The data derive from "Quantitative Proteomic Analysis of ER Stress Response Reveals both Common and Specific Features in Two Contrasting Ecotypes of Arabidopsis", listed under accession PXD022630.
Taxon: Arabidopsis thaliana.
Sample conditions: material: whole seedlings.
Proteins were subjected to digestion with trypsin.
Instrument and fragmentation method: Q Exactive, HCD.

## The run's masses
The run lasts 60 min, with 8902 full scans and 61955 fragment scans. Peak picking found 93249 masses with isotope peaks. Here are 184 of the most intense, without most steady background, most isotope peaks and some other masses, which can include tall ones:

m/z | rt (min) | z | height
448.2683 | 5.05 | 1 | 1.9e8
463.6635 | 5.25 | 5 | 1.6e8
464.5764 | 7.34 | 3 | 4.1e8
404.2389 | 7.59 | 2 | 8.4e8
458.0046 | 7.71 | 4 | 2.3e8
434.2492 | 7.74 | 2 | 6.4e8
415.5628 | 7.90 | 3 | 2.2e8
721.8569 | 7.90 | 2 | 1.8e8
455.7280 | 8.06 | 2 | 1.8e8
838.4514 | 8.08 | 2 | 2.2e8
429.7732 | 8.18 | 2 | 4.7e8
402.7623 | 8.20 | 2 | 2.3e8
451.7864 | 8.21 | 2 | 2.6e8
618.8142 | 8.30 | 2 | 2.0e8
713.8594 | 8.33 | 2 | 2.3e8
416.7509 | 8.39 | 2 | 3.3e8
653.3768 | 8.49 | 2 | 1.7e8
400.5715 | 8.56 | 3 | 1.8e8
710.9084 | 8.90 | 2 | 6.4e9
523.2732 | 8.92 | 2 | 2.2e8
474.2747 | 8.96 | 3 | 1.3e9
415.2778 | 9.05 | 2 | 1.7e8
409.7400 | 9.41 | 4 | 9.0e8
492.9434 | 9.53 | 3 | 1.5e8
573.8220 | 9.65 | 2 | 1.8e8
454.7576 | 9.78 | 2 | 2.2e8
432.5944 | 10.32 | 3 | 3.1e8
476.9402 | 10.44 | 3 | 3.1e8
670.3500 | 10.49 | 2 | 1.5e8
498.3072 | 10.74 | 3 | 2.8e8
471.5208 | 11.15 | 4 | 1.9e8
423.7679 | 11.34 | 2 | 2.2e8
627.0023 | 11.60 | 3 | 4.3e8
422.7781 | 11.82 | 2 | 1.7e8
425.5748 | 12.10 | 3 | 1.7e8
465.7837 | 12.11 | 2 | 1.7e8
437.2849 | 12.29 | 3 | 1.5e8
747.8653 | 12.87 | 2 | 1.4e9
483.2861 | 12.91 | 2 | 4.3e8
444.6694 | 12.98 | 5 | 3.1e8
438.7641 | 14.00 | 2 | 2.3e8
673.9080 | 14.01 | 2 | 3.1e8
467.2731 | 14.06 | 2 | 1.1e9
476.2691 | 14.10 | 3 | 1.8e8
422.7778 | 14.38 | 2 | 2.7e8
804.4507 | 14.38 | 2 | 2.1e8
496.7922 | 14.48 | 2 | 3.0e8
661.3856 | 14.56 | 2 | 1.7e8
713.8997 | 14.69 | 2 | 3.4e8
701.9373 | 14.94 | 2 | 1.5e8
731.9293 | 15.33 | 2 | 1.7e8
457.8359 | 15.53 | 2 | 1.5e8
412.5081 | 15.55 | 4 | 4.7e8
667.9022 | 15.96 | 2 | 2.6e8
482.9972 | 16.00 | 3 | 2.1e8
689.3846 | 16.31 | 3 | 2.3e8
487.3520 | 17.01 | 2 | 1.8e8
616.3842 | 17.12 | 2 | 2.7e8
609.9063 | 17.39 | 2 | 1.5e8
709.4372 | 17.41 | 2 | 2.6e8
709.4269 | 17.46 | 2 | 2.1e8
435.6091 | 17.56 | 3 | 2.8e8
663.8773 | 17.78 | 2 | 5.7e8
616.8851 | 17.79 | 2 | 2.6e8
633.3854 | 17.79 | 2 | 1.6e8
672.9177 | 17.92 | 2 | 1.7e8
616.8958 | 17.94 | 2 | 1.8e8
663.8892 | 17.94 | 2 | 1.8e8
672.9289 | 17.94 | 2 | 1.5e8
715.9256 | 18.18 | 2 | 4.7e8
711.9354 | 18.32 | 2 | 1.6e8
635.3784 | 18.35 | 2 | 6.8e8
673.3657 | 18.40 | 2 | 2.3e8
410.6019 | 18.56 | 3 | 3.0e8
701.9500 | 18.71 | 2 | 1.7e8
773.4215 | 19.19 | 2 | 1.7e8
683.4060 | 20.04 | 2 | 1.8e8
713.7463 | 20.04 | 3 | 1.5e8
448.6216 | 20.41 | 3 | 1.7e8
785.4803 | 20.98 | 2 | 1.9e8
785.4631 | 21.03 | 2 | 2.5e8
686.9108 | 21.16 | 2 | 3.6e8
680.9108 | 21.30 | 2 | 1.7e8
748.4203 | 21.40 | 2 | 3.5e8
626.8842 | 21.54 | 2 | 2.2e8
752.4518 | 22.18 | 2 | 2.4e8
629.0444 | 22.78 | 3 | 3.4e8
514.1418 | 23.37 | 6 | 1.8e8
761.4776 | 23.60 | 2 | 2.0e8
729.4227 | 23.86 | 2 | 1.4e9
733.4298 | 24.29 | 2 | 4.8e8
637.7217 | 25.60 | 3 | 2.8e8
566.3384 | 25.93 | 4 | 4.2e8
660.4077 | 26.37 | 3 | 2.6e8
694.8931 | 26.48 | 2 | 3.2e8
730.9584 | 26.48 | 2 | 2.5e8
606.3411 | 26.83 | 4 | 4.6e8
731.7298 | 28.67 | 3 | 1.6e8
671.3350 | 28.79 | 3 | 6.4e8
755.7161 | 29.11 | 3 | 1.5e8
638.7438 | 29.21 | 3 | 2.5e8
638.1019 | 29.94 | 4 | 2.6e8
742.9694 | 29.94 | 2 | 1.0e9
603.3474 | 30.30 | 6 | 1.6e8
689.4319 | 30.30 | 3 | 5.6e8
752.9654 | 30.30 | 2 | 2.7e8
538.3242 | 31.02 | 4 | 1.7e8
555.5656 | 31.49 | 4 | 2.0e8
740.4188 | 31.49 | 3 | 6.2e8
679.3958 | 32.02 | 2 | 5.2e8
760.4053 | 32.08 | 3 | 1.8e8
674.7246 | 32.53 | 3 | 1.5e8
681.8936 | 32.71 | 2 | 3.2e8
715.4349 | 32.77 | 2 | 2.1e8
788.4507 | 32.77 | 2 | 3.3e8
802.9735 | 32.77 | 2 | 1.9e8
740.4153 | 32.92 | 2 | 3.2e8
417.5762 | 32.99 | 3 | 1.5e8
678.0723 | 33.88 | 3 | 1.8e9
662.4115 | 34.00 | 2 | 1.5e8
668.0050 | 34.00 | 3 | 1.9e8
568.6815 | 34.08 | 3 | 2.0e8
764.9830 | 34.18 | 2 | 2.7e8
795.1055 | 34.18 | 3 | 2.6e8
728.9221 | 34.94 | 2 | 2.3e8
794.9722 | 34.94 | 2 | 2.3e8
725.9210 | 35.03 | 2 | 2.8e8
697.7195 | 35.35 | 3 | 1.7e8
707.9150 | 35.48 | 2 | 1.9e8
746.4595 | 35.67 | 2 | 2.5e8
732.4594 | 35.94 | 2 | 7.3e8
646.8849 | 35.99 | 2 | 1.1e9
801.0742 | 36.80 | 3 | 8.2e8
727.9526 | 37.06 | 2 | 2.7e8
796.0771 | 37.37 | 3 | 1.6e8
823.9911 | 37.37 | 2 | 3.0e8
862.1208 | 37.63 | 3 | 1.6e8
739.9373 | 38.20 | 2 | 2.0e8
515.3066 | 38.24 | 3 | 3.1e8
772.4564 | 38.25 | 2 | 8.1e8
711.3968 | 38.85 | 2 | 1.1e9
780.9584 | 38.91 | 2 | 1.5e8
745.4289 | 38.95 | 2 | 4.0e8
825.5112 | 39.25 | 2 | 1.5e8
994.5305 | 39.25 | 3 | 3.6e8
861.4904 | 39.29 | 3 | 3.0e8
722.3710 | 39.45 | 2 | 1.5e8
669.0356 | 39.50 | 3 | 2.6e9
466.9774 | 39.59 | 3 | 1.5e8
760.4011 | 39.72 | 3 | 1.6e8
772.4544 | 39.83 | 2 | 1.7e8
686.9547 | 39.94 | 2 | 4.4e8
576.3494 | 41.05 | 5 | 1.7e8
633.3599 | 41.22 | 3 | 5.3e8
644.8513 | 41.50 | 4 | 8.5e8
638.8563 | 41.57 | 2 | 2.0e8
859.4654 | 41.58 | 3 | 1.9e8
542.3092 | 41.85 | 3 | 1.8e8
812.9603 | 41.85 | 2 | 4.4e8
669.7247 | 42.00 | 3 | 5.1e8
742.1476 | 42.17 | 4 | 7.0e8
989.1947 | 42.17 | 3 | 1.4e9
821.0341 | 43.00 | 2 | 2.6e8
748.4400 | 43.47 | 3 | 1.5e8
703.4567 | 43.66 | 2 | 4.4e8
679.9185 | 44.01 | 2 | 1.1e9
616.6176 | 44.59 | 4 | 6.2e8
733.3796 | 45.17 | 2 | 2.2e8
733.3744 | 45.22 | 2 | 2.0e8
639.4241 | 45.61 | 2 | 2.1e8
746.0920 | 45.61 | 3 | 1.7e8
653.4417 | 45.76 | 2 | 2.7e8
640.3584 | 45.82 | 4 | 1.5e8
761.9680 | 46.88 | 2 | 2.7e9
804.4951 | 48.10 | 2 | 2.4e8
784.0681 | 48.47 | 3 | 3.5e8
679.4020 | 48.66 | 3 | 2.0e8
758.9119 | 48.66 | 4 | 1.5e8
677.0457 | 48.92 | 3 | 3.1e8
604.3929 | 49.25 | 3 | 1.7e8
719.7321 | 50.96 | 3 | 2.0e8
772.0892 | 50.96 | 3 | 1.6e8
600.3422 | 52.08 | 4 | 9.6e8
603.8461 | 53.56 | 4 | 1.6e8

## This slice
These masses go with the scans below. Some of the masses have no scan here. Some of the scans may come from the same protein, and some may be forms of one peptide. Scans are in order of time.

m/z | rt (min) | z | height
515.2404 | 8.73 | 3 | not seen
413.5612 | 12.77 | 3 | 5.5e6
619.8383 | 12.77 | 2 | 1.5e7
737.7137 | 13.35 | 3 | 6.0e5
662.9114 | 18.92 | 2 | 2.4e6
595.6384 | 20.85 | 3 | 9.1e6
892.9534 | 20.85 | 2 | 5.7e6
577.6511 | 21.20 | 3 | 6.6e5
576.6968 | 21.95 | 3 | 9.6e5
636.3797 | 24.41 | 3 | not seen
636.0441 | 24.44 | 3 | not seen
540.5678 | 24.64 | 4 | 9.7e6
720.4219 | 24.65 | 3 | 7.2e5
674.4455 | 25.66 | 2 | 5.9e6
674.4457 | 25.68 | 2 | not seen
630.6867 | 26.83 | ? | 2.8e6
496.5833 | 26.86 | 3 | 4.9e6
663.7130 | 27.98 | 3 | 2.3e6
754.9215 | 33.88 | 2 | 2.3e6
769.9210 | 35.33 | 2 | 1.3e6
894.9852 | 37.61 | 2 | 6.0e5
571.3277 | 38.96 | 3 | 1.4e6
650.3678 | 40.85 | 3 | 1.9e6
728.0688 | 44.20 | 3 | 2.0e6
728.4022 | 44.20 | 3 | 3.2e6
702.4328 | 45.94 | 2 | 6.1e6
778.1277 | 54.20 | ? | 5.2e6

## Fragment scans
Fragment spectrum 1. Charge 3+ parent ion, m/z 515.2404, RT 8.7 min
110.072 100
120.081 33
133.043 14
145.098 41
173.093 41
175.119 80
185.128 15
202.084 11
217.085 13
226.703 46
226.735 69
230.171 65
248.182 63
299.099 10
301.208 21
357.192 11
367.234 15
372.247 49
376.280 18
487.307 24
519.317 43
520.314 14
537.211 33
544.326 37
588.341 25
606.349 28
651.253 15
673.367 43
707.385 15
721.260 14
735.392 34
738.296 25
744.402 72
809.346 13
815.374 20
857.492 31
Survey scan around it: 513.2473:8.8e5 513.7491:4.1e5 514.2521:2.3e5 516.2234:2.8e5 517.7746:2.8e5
Peak annotations: {"175.119": "y1", "537.211": "y4", "651.253": "y5", "738.296": "y6", "301.208": "b1", "372.247": "b2", "519.317": "b3", "606.349": "b4", "735.392": "b5", "217.085": "y3-NH3 2+", "721.260": "y6-NH3", "588.341": "b4-H2O", "120.081": "immonium F", "133.043": "immonium C(cam)", "230.171": "cleaved tag", "520.314": "b3 iso1"}
Call: (tmt)-AAFSEASNSC(cam)DR (90%)

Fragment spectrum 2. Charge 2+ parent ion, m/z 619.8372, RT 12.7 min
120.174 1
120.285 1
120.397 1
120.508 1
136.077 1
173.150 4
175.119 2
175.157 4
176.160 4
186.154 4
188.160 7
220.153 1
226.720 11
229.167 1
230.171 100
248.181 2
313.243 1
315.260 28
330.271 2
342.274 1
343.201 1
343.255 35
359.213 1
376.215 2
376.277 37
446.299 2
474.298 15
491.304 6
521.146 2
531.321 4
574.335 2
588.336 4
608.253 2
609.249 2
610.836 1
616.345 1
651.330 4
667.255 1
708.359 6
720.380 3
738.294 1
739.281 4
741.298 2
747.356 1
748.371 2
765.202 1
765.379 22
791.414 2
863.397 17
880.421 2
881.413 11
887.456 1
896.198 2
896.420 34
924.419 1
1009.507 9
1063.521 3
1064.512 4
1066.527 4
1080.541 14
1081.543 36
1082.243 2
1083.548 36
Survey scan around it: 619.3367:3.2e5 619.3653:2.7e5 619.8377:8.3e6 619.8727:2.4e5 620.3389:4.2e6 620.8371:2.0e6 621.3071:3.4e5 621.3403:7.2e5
Peak annotations: {"376.277": "y1", "491.304": "y2", "651.330": "y3", "708.359": "y4", "765.379": "y5", "896.420": "y6", "343.255": "b1", "474.298": "b2", "531.321": "b3", "588.336": "b4", "748.371": "b5", "863.397": "b6", "315.260": "a1", "446.299": "a2", "720.380": "a5", "610.836": "parent-H2O 2+", "230.171": "cleaved tag"}
Call: (tmt)-IMGGC(cam)DK(tmt) (90%)

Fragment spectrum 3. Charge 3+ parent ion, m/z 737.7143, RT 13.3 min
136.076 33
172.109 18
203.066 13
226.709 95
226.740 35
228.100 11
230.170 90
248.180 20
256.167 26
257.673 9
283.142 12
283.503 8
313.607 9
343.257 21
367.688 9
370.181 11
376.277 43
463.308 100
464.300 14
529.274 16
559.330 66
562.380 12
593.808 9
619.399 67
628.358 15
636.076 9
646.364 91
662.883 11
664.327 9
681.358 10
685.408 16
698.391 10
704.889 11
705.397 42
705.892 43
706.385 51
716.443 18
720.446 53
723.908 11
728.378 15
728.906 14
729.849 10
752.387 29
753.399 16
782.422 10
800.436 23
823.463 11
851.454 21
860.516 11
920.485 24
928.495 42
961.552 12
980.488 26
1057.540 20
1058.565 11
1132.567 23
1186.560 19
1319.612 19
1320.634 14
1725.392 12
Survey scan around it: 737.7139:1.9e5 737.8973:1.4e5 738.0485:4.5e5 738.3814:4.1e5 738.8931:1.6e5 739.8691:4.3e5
Peak annotations: {"376.277": "y1", "463.308": "y2", "562.380": "y3", "619.399": "y4", "720.446": "y5", "559.330": "b3", "646.364": "b4", "800.436": "b6", "928.495": "b7", "1057.540": "b8", "860.516": "y7-CH4SO", "961.552": "y8-CH4SO", "782.422": "b6-H2O", "283.142": "PGQ internal", "230.170": "cleaved tag"}
Call: (tmt)-TIDSPGQEETGM(ox)TGVSK(tmt) (90%)

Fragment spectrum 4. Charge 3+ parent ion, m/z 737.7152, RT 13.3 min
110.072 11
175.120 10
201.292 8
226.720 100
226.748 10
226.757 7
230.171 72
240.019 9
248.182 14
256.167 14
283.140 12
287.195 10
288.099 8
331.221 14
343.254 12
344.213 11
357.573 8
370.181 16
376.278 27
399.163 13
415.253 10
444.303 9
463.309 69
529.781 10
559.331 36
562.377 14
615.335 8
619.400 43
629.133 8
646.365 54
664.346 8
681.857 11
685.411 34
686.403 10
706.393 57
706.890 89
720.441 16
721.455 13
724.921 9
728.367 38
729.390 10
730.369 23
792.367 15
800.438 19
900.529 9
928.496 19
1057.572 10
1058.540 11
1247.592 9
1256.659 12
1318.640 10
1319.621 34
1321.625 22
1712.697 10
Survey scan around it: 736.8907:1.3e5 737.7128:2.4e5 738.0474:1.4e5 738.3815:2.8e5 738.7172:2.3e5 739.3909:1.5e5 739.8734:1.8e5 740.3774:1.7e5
Same precursor as scan 3 and at about the same time. Shared peaks include scan 3's b4, b6, b7, y1, y2, y3, y4 and y5.
Peak annotations: {"376.278": "y1", "463.309": "y2", "562.377": "y3", "619.400": "y4", "720.441": "y5", "331.221": "b1", "444.303": "b2", "559.331": "b3", "646.365": "b4", "800.438": "b6", "928.496": "b7", "283.140": "PGQ internal", "230.171": "cleaved tag", "721.455": "y5 iso1"}
Call: (tmt)-TIDSPGQEETGM(ox)TGVSK(tmt) (99%)

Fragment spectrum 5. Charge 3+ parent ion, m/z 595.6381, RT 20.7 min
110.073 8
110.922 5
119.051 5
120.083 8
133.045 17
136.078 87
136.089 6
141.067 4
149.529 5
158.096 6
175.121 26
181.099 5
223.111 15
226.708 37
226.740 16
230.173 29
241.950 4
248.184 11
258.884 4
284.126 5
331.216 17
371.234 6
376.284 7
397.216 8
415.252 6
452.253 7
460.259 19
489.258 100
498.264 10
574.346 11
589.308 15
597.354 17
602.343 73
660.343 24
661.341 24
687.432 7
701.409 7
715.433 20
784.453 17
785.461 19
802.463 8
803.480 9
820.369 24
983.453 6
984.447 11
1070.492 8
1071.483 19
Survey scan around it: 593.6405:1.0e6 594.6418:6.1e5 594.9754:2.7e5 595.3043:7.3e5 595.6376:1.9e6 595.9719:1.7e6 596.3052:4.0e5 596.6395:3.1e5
Peak annotations: {"175.121": "y1", "331.216": "y3", "460.259": "y4", "589.308": "y5", "660.343": "y6", "820.369": "y7", "983.453": "y8", "1070.492": "y9", "489.258": "b3", "602.343": "b4", "715.433": "b5", "802.463": "b6", "158.096": "y1-NH3", "784.453": "b6-H2O", "574.346": "a4", "687.432": "a5", "133.045": "immonium C(cam)", "136.078": "immonium Y", "230.173": "cleaved tag"}
Call: (tmt)-SGDLISYC(cam)AEEGVR (99%)

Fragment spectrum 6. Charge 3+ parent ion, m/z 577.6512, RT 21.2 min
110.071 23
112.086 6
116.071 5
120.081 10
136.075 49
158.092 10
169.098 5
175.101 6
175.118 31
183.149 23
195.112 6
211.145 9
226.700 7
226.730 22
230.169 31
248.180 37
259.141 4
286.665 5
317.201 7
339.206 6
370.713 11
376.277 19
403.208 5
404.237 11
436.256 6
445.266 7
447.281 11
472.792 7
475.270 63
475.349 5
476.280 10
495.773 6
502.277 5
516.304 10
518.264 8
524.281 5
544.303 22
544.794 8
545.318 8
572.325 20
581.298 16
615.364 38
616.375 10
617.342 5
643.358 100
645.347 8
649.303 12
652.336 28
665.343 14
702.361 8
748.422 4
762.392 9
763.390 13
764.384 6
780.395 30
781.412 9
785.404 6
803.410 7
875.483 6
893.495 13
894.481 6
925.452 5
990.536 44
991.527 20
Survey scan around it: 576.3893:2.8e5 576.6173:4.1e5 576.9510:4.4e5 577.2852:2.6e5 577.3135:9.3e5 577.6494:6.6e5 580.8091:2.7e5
Peak annotations: {"175.118": "y1", "524.281": "y4", "581.298": "y5", "652.336": "y6", "780.395": "y7", "893.495": "y8", "990.536": "y9", "495.773": "y9 2+", "544.303": "y10 2+", "317.201": "b1", "404.237": "b2", "475.270": "b3", "572.325": "b4", "643.358": "b5", "158.092": "y1-NH3", "259.141": "y2-NH3", "762.392": "y7-H2O", "875.483": "y8-H2O", "447.281": "a3", "615.364": "a5", "169.098": "AP internal", "183.149": "PL-CO internal", "195.112": "PP internal", "211.145": "PL internal", "339.206": "PLQ internal", "436.256": "PPLQ internal", "476.280": "PAPPL internal", "112.086": "immonium R-NH3", "120.081": "immonium F", "230.169": "cleaved tag", "616.375": "a5 iso1", "763.390": "y7-H2O iso1", "764.384": "y7-H2O iso2", "991.527": "y9 iso1"}
Call: (tmt)-SSAPAPPLQAGTFTR as its M+1 isotope (90%)

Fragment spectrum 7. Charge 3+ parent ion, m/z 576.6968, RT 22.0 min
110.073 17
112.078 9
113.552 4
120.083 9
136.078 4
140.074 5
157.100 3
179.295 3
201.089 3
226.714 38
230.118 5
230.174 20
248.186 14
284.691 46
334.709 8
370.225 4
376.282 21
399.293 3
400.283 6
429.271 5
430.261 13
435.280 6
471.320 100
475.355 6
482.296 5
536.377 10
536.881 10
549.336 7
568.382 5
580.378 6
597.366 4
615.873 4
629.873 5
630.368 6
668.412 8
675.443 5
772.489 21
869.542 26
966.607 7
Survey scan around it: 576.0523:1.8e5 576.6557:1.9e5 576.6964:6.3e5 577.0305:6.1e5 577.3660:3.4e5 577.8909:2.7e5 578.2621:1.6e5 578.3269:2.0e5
Peak annotations: {"376.282": "y1", "475.355": "y2", "675.443": "y4", "772.489": "y5", "869.542": "y6", "435.280": "y6 2+", "966.607": "y7", "400.283": "b2", "471.320": "b3", "568.382": "b4", "201.089": "AE internal", "230.174": "cleaved tag"}
Call: (tmt)-VAAPPPPPPAEVK(tmt) (99%)

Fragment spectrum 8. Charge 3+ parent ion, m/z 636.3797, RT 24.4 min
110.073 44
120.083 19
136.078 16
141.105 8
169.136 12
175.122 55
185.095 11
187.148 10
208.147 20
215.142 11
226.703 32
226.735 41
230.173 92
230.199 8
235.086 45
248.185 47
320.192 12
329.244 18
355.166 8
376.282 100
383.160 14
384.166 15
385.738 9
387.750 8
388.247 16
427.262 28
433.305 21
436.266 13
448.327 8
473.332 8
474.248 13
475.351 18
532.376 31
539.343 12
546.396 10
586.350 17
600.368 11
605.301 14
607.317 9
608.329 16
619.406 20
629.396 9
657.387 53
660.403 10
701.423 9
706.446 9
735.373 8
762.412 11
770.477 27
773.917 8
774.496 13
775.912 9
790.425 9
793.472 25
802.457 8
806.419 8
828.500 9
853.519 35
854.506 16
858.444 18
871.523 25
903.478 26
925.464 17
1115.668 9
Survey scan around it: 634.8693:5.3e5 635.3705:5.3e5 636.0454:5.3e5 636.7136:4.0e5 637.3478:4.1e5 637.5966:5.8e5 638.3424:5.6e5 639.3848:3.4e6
Peak annotations: {"376.282": "y1", "475.351": "y2", "532.376": "y3", "619.406": "y4", "706.446": "y5", "793.472": "y6", "388.247": "b2", "586.350": "b4", "657.387": "b5", "770.477": "b6", "871.523": "b7", "853.519": "b7-H2O", "629.396": "a5", "230.173": "cleaved tag"}
Call: (tmt)-SAPTALTIESSSGVK(tmt) as its M+1 isotope (99%)

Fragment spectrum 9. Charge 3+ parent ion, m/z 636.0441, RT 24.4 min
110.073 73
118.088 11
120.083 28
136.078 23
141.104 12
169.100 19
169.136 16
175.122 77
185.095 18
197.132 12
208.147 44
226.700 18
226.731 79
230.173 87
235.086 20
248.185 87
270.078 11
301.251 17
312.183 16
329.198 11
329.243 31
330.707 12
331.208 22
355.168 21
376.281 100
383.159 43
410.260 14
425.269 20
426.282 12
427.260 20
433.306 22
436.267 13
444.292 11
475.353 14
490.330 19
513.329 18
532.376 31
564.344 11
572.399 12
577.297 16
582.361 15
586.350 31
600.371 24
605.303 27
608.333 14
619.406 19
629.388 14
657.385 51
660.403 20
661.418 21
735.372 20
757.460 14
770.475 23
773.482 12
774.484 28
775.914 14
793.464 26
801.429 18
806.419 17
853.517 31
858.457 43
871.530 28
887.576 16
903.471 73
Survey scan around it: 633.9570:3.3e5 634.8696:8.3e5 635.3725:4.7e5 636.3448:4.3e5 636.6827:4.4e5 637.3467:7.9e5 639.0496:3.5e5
Peak annotations: {"376.281": "y1", "475.353": "y2", "532.376": "y3", "619.406": "y4", "793.464": "y6", "586.350": "b4", "657.385": "b5", "770.475": "b6", "871.530": "b7", "853.517": "b7-H2O", "629.388": "a5", "230.173": "cleaved tag"}
Call: (tmt)-SAPTALTIESSSGVK(tmt) (99%)

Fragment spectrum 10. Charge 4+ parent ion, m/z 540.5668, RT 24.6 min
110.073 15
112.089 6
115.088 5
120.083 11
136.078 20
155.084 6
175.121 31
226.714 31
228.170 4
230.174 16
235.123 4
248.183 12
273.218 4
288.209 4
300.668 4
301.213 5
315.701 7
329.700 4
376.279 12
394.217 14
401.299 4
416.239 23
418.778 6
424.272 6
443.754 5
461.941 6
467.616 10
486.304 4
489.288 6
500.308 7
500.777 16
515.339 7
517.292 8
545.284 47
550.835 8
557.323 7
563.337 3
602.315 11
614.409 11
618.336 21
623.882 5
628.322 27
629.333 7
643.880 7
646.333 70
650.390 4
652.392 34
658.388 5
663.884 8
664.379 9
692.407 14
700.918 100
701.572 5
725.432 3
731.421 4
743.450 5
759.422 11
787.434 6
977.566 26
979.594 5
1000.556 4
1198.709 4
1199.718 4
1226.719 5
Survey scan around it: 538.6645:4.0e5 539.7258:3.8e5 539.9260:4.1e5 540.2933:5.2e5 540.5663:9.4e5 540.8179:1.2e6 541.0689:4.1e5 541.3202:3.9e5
Peak annotations: {"175.121": "y1", "288.209": "y2", "401.299": "y3", "515.339": "y4", "614.409": "y5", "743.450": "y6", "977.566": "y8", "489.288": "y8 2+", "623.882": "y10 2+", "652.392": "y11 2+", "700.918": "y12 2+", "467.616": "y12 3+", "301.213": "b1", "416.239": "b2", "545.284": "b3", "646.333": "b4", "759.422": "b5", "725.432": "y6-H2O", "643.880": "y11-NH3 2+", "692.407": "y12-NH3 2+", "628.322": "b4-H2O", "273.218": "a1", "517.292": "a3", "618.336": "a4", "731.421": "a5", "155.084": "PG internal", "235.123": "PH internal", "424.272": "PGLR internal", "658.388": "PGLRPH internal", "110.073": "immonium H", "112.089": "immonium R-NH3", "230.174": "cleaved tag", "629.333": "b4-H2O iso1"}
Call: (tmt)-ADETIPGLRPHEVNLLR (99%)

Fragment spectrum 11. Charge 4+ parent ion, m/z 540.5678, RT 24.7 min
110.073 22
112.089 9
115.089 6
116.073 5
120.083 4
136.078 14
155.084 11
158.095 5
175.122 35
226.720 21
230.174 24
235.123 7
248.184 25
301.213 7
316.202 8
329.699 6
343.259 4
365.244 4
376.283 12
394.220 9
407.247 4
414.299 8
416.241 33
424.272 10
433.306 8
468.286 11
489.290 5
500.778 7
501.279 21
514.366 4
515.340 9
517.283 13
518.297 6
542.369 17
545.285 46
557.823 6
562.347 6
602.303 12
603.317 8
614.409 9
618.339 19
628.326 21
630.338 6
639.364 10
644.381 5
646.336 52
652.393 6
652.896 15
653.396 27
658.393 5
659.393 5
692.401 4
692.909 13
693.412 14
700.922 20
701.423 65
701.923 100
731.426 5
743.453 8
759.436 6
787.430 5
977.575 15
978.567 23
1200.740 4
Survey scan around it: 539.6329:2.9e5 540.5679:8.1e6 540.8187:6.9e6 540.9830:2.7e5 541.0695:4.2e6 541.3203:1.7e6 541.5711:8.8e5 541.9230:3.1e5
The same precursor as scan 10 and at about the same time. Shared peaks include that scan's y1, y4, y5, y6, y8, y8 2+, y11 2+ and y12 2+.
Peak annotations: {"175.122": "y1", "515.340": "y4", "614.409": "y5", "743.453": "y6", "977.575": "y8", "489.290": "y8 2+", "652.393": "y11 2+", "700.922": "y12 2+", "301.213": "b1", "416.241": "b2", "545.285": "b3", "646.336": "b4", "158.095": "y1-NH3", "692.401": "y12-NH3 2+", "628.326": "b4-H2O", "618.339": "a4", "424.272": "PGLR internal", "658.393": "PGLRPH internal", "110.073": "immonium H", "112.089": "immonium R-NH3", "230.174": "cleaved tag"}
Call: (tmt)-ADETIPGLRPHEVNLLR (99%)

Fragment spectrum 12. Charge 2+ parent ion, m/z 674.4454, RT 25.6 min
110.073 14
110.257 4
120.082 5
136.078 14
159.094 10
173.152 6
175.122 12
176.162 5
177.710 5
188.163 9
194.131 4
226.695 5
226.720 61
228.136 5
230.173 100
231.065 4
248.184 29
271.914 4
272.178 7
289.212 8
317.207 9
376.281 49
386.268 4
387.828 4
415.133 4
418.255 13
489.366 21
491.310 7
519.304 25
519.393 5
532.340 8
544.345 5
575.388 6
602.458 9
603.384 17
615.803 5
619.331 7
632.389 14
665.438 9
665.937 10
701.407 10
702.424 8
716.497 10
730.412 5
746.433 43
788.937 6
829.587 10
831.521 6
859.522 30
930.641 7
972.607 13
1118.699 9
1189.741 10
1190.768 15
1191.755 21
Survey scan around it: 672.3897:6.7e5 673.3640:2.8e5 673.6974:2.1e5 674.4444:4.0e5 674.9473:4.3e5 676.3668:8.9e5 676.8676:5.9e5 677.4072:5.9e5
Peak annotations: {"376.281": "y1", "489.366": "y2", "602.458": "y3", "716.497": "y4", "829.587": "y5", "317.207": "b1", "418.255": "b2", "519.304": "b3", "632.389": "b4", "746.433": "b5", "859.522": "b6", "972.607": "b7", "289.212": "a1", "491.310": "a3", "831.521": "a6", "665.438": "parent-H2O 2+", "665.937": "parent-NH3 2+", "230.173": "cleaved tag"}
Call: (tmt)-STTLNIIK(tmt) (99%)

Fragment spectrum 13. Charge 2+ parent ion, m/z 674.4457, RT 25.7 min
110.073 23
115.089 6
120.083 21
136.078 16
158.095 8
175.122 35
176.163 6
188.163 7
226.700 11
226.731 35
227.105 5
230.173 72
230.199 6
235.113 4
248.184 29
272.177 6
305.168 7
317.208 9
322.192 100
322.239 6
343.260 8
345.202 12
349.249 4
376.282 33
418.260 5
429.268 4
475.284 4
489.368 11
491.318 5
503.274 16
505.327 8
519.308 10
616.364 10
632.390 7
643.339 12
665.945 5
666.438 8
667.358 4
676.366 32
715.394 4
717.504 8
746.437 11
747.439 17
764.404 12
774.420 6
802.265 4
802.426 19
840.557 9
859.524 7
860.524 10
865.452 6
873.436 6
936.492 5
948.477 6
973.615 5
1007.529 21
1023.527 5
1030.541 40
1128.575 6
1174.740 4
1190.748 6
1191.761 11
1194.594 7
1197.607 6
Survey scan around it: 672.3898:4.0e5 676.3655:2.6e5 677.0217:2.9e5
Same precursor as scan 12 and at about the same time. Recurring here: scan 12's b1, b2, b3, b4, b5, b6, y1 and y2.
Peak annotations: {"376.282": "y1", "489.368": "y2", "317.208": "b1", "418.260": "b2", "519.308": "b3", "632.390": "b4", "746.437": "b5", "859.524": "b6", "230.173": "cleaved tag"}
Call: (tmt)-STTLNIIK(tmt) (90%)

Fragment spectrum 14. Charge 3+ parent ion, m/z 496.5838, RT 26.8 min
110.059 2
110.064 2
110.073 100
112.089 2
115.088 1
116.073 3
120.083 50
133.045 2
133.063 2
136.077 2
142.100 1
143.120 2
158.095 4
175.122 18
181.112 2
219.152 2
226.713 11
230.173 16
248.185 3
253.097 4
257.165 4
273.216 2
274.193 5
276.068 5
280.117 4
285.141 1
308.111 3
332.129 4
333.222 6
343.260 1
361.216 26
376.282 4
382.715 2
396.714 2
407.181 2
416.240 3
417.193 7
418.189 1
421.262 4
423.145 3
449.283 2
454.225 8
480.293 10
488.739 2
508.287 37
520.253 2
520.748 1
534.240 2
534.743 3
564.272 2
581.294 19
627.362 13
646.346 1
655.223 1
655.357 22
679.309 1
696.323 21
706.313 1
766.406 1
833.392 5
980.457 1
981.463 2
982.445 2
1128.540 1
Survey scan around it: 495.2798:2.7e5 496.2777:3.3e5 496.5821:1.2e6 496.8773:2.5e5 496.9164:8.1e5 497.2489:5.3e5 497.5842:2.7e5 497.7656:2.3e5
Peak annotations: {"175.122": "y1", "274.193": "y2", "421.262": "y3", "581.294": "y4", "696.323": "y5", "833.392": "y6", "417.193": "y6 2+", "980.457": "y7", "564.272": "y8 2+", "361.216": "b1", "508.287": "b2", "655.357": "b3", "396.714": "b4 2+", "454.225": "b5 2+", "534.240": "b6 2+", "158.095": "y1-NH3", "257.165": "y2-NH3", "333.222": "a1", "480.293": "a2", "627.362": "a3", "253.097": "HD internal", "276.068": "DC(cam) internal", "280.117": "C(cam)F-CO internal", "285.141": "FH internal", "308.111": "C(cam)F internal", "407.181": "C(cam)FV internal", "423.145": "DC(cam)F internal", "110.073": "immonium H", "112.089": "immonium R-NH3", "120.083": "immonium F", "133.045": "immonium C(cam)", "230.173": "cleaved tag", "981.463": "y7 iso1"}
Call: (tmt)-MFFHDC(cam)FVR (99%)

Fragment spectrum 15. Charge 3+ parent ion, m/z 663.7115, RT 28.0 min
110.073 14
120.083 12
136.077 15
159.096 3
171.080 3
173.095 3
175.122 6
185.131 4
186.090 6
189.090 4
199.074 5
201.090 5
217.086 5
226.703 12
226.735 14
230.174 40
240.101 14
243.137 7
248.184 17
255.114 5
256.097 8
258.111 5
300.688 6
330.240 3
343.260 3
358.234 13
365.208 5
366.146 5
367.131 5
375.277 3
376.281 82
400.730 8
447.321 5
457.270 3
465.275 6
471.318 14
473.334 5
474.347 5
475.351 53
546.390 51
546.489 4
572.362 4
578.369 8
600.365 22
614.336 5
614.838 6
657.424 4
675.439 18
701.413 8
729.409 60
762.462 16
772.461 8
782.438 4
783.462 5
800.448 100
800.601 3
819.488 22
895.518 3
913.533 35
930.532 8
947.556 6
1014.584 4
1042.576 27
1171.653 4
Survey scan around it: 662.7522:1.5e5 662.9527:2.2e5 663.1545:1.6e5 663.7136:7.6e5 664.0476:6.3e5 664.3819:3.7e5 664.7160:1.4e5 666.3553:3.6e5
Peak annotations: {"376.281": "y1", "475.351": "y2", "546.390": "y3", "675.439": "y4", "762.462": "y5", "819.488": "y6", "947.556": "y7", "358.234": "b1", "471.318": "b2", "600.365": "b3", "729.409": "b4", "800.448": "b5", "913.533": "b6", "1042.576": "b7", "657.424": "y4-H2O", "930.532": "y7-NH3", "465.275": "y7-H2O 2+", "782.438": "b5-H2O", "895.518": "b6-H2O", "330.240": "a1", "701.413": "a4", "772.461": "a5", "1014.584": "a7", "173.095": "EA-CO internal", "185.131": "AL internal", "186.090": "QG internal", "189.090": "SE-CO internal", "199.074": "SE-H2O internal", "201.090": "EA internal", "217.086": "SE internal", "240.101": "EQ-H2O internal", "243.137": "IE internal", "258.111": "EQ internal", "230.174": "cleaved tag"}
Call: (tmt)-QIEEALEQGSEAVK(tmt) (99%)

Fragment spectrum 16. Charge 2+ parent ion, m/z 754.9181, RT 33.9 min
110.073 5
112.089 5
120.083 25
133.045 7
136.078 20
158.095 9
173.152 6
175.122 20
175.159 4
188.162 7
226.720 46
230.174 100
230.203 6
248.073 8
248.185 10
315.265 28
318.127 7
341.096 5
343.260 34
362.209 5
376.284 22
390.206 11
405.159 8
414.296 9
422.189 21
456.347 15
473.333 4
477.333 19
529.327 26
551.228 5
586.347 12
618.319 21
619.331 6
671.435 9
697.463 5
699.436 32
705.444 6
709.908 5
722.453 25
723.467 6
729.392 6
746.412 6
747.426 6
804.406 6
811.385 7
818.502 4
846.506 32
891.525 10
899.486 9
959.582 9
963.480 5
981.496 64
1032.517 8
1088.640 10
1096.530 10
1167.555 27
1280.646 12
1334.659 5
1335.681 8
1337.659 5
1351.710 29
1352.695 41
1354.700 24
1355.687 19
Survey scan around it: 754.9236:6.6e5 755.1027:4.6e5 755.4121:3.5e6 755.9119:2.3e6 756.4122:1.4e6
Peak annotations: {"376.284": "y1", "477.333": "y2", "705.444": "y4", "891.525": "y5", "390.206": "b1", "618.319": "b3", "804.406": "b4", "1032.517": "b6", "899.486": "b5-H2O", "362.209": "a1", "746.412": "parent-NH3 2+", "133.045": "immonium C(cam)", "230.174": "cleaved tag", "619.331": "b3 iso1"}
Call: (tmt)-C(cam)LDWLDTK(tmt) (90%)
Probable second peptide in the scan: (tmt)-LADGLFLESC(cam)R [z=2] - y1 175.122, b2 414.296, y3 422.189, b3 529.327, y4 551.228, b4 586.347, b5 699.436, y6 811.385, b6 846.506, b7 959.582, y8 981.496, b8 1088.640, y9 1096.530, y10 1167.555

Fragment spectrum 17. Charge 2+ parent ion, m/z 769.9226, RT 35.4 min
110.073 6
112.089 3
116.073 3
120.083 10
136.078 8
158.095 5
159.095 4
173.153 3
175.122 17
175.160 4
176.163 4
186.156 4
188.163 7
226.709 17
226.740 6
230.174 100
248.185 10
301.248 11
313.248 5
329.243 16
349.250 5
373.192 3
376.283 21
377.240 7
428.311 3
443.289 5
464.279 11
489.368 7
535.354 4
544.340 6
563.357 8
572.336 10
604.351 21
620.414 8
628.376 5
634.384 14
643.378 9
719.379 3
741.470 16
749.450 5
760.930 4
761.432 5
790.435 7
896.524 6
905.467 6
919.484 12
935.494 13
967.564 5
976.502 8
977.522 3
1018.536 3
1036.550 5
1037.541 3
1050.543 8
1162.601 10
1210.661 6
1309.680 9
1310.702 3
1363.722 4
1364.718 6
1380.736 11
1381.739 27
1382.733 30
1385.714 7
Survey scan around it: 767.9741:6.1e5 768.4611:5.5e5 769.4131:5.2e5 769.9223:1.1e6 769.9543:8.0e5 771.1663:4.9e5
Peak annotations: {"175.122": "y1", "604.351": "y6", "719.379": "y7", "905.467": "y8", "976.502": "y9", "1162.601": "y11", "377.240": "b1", "464.279": "b2", "563.357": "b3", "634.384": "b4", "935.494": "b6", "1036.550": "b7", "1364.718": "b11", "158.095": "y1-NH3", "373.192": "y4-NH3", "1018.536": "b7-H2O", "349.250": "a1", "535.354": "a3", "760.930": "parent-H2O 2+", "112.089": "immonium R-NH3", "120.083": "immonium F", "159.095": "immonium W", "230.174": "cleaved tag", "761.432": "parent-H2O 2+ iso1", "977.522": "y9 iso1", "1037.541": "b7 iso1"}
Call: (tmt)-FSVAWDTISGAR (99%)

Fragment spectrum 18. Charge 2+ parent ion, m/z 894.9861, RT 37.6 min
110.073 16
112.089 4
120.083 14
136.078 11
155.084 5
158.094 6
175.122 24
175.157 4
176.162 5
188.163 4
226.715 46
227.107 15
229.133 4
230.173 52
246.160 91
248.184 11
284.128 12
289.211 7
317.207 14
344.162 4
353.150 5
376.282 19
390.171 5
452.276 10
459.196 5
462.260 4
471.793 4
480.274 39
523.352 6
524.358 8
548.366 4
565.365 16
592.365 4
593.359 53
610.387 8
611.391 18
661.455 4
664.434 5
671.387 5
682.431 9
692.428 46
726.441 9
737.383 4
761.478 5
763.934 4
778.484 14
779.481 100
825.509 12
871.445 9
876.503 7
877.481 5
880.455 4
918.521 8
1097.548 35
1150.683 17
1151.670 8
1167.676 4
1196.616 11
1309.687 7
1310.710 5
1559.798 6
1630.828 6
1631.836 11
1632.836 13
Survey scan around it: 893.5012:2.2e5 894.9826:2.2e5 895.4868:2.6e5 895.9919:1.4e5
Peak annotations: {"175.122": "y1", "246.160": "y2", "871.445": "y7", "1097.548": "y9", "1196.616": "y10", "317.207": "b1", "480.274": "b2", "593.359": "b3", "692.428": "b4", "918.521": "b6", "158.094": "y1-NH3", "229.133": "y2-NH3", "344.162": "y3-NH3", "462.260": "b2-H2O", "289.211": "a1", "452.276": "a2", "565.365": "a3", "664.434": "a4", "227.107": "PE internal", "390.171": "PEY internal", "112.089": "immonium R-NH3", "120.083": "immonium F", "136.078": "immonium Y", "230.173": "cleaved tag"}
Call: (tmt)-SYIVPEYSFLDAR (99%)

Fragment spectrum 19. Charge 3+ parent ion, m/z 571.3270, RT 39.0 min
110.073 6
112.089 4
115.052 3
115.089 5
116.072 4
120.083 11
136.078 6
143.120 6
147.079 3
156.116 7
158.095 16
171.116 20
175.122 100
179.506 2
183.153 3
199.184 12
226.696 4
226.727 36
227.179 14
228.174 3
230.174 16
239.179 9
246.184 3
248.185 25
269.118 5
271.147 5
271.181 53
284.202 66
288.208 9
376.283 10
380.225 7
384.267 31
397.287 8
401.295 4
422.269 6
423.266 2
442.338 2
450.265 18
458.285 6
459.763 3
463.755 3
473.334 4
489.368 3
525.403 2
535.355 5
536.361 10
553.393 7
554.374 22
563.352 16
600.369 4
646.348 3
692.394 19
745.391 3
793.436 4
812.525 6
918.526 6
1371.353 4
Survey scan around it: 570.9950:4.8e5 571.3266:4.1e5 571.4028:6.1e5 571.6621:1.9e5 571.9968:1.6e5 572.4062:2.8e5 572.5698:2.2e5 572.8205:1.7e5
Peak annotations: no ion series assigned
Call: unidentified

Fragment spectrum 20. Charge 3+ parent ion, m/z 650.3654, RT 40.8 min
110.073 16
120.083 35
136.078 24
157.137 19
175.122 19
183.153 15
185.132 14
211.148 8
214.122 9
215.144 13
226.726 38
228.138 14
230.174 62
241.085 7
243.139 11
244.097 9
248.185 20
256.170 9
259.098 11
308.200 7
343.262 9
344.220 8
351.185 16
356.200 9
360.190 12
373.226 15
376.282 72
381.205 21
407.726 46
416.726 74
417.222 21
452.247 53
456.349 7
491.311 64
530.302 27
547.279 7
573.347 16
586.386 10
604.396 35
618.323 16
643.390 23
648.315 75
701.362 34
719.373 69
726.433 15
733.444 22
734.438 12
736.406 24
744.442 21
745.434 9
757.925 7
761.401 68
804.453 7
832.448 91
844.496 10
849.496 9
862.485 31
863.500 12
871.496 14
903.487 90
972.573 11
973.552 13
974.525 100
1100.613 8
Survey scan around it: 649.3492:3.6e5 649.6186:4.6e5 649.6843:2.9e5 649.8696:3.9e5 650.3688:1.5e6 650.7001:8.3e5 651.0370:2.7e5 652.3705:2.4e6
Peak annotations: {"376.282": "y1", "491.311": "y2", "604.396": "y3", "733.444": "y4", "862.485": "y5", "648.315": "b4", "761.401": "b5", "832.448": "b6", "903.487": "b7", "974.525": "b8", "586.386": "y3-H2O", "1100.613": "y8-NH3", "804.453": "a6", "214.122": "AAA internal", "256.170": "LAA internal", "230.174": "cleaved tag", "734.438": "y4 iso1", "863.500": "y5 iso1"}
Call: (tmt)-SESDLAAAIEELDK(tmt) (99%)

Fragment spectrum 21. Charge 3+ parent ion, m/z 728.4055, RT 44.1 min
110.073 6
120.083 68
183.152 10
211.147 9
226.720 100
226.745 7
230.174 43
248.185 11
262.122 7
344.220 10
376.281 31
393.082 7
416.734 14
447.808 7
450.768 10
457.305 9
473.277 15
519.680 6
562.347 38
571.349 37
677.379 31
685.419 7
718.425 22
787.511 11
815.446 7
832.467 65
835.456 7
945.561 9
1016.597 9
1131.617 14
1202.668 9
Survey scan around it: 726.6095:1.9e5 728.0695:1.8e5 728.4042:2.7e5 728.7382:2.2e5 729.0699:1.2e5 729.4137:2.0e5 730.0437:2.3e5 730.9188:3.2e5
Peak annotations: {"376.281": "y1", "562.347": "y3", "677.379": "y4", "344.220": "b1", "457.305": "b2", "571.349": "b3", "718.425": "b4", "832.467": "b5", "945.561": "b6", "1016.597": "b7", "1131.617": "b8", "1202.668": "b9", "815.446": "b5-NH3", "262.122": "NF internal", "120.083": "immonium F", "230.174": "cleaved tag"}
Call: (tmt)-NLNFNIADAFGVDGEK(tmt) as its M+1 isotope (99%)

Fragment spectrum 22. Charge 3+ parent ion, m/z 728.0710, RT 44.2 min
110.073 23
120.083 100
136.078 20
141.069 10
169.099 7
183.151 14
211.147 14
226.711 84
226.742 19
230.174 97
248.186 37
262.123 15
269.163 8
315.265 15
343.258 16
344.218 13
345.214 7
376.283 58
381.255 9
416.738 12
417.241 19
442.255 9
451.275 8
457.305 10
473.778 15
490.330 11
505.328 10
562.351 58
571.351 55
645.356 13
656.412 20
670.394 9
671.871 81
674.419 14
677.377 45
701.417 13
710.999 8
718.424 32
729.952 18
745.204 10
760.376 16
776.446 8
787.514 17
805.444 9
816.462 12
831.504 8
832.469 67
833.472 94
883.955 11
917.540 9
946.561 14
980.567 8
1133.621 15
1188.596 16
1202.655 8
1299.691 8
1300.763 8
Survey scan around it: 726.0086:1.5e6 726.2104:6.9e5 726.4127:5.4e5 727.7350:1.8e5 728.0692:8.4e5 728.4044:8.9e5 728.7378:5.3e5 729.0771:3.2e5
Peak annotations: {"376.283": "y1", "505.328": "y2", "562.351": "y3", "677.377": "y4", "776.446": "y5", "833.472": "y6", "417.241": "y6 2+", "344.218": "b1", "457.305": "b2", "571.351": "b3", "718.424": "b4", "832.469": "b5", "1202.655": "b9", "262.123": "NF internal", "120.083": "immonium F", "230.174": "cleaved tag"}
Call: (tmt)-NLNFNIADAFGVDGEK(tmt) (99%)

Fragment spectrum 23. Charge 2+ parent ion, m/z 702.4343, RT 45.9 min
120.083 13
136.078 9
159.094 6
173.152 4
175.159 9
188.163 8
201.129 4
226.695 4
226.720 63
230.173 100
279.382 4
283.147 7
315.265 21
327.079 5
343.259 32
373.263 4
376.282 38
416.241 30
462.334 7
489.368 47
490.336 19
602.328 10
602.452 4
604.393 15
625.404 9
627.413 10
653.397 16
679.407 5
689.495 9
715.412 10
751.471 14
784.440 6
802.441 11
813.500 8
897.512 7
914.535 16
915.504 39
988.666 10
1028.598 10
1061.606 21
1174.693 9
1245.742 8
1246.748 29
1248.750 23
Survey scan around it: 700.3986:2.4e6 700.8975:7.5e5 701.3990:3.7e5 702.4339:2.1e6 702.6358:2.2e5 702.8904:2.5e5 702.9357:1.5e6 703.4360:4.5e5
Peak annotations: {"376.282": "y1", "489.368": "y2", "604.393": "y3", "751.471": "y4", "914.535": "y5", "1061.606": "y6", "343.259": "b1", "490.336": "b2", "653.397": "b3", "915.504": "b5", "1028.598": "b6", "897.512": "y5-NH3", "315.265": "a1", "462.334": "a2", "625.404": "a3", "120.083": "immonium F", "136.078": "immonium Y", "230.173": "cleaved tag"}
Call: (tmt)-LFYFDLK(tmt) (99%)

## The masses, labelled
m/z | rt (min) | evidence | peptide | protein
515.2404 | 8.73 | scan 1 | (tmt)-AAFSEASNSC(cam)DR | AAE13
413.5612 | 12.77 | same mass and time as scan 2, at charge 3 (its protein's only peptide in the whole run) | (tmt)-IMGGC(cam)DK(tmt) | RPS6B (rests on one peptide)
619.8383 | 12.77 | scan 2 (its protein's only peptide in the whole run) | (tmt)-IMGGC(cam)DK(tmt) | RPS6B (rests on one peptide)
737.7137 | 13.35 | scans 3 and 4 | (tmt)-TIDSPGQEETGM(ox)TGVSK(tmt) | PURA1
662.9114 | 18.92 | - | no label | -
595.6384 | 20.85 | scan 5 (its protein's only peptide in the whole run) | (tmt)-SGDLISYC(cam)AEEGVR | ALDH11A3 (rests on one peptide)
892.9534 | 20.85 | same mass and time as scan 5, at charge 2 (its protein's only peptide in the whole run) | (tmt)-SGDLISYC(cam)AEEGVR | ALDH11A3 (rests on one peptide)
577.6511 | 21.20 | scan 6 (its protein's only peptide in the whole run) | (tmt)-SSAPAPPLQAGTFTR as its M+1 isotope | ARID4 (rests on one peptide)
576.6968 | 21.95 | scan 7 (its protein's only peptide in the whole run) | (tmt)-VAAPPPPPPAEVK(tmt) | hypothetical protein (A0A7G2FJQ5) (rests on one peptide)
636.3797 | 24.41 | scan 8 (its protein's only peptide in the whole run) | (tmt)-SAPTALTIESSSGVK(tmt) as its M+1 isotope | hypothetical protein (A0A7G2DSN1) (rests on one peptide)
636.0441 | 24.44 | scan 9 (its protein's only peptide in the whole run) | (tmt)-SAPTALTIESSSGVK(tmt) | hypothetical protein (A0A7G2DSN1) (rests on one peptide)
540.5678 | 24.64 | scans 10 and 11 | (tmt)-ADETIPGLRPHEVNLLR | At5g22100
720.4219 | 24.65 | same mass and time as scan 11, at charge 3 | (tmt)-ADETIPGLRPHEVNLLR | At5g22100
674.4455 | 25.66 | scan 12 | (tmt)-STTLNIIK(tmt) | At5g22100
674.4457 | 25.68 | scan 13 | (tmt)-STTLNIIK(tmt) | At5g22100
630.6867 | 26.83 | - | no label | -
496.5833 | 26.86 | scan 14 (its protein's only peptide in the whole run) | (tmt)-MFFHDC(cam)FVR | PER56 (or a close relative) (rests on one peptide)
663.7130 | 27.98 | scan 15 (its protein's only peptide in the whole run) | (tmt)-QIEEALEQGSEAVK(tmt) | CRS2B (rests on one peptide)
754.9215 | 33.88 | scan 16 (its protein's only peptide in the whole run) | (tmt)-C(cam)LDWLDTK(tmt) | UGT85A1 (or a close relative) (rests on one peptide)
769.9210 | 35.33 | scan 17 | (tmt)-FSVAWDTISGAR | LPEAT1
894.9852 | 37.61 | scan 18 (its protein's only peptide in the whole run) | (tmt)-SYIVPEYSFLDAR | Phosphoglycerate mutase family protein (A0A178UQ29) (rests on one peptide)
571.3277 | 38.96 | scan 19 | no label | -
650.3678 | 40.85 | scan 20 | (tmt)-SESDLAAAIEELDK(tmt) | LPEAT1
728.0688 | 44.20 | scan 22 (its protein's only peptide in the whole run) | (tmt)-NLNFNIADAFGVDGEK(tmt) | CPK11 (rests on one peptide)
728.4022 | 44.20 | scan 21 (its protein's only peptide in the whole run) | (tmt)-NLNFNIADAFGVDGEK(tmt) as its M+1 isotope | CPK11 (rests on one peptide)
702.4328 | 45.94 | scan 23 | (tmt)-LFYFDLK(tmt) | PURA1
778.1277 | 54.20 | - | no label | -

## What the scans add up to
- Scans 3, 4 and 23: 2 peptides of Transcription factor Pur-alpha 1 (PURA1, Q9SKZ1). These scans cover residues 42-48 and 204-220 of its 296 residues.
- Scans 10, 11, 12 and 13: 2 peptides of Probable RNA 3'-terminal phosphate cyclase-like protein (At5g22100, Q9C578). These scans cover residues 34-50 and 132-139 of its 375 residues.
- Scans 17 and 20: 2 peptides of Lysophospholipid acyltransferase LPEAT1 (LPEAT1, Q8L7R3). These scans cover residues 26-39 and 307-318 of its 398 residues.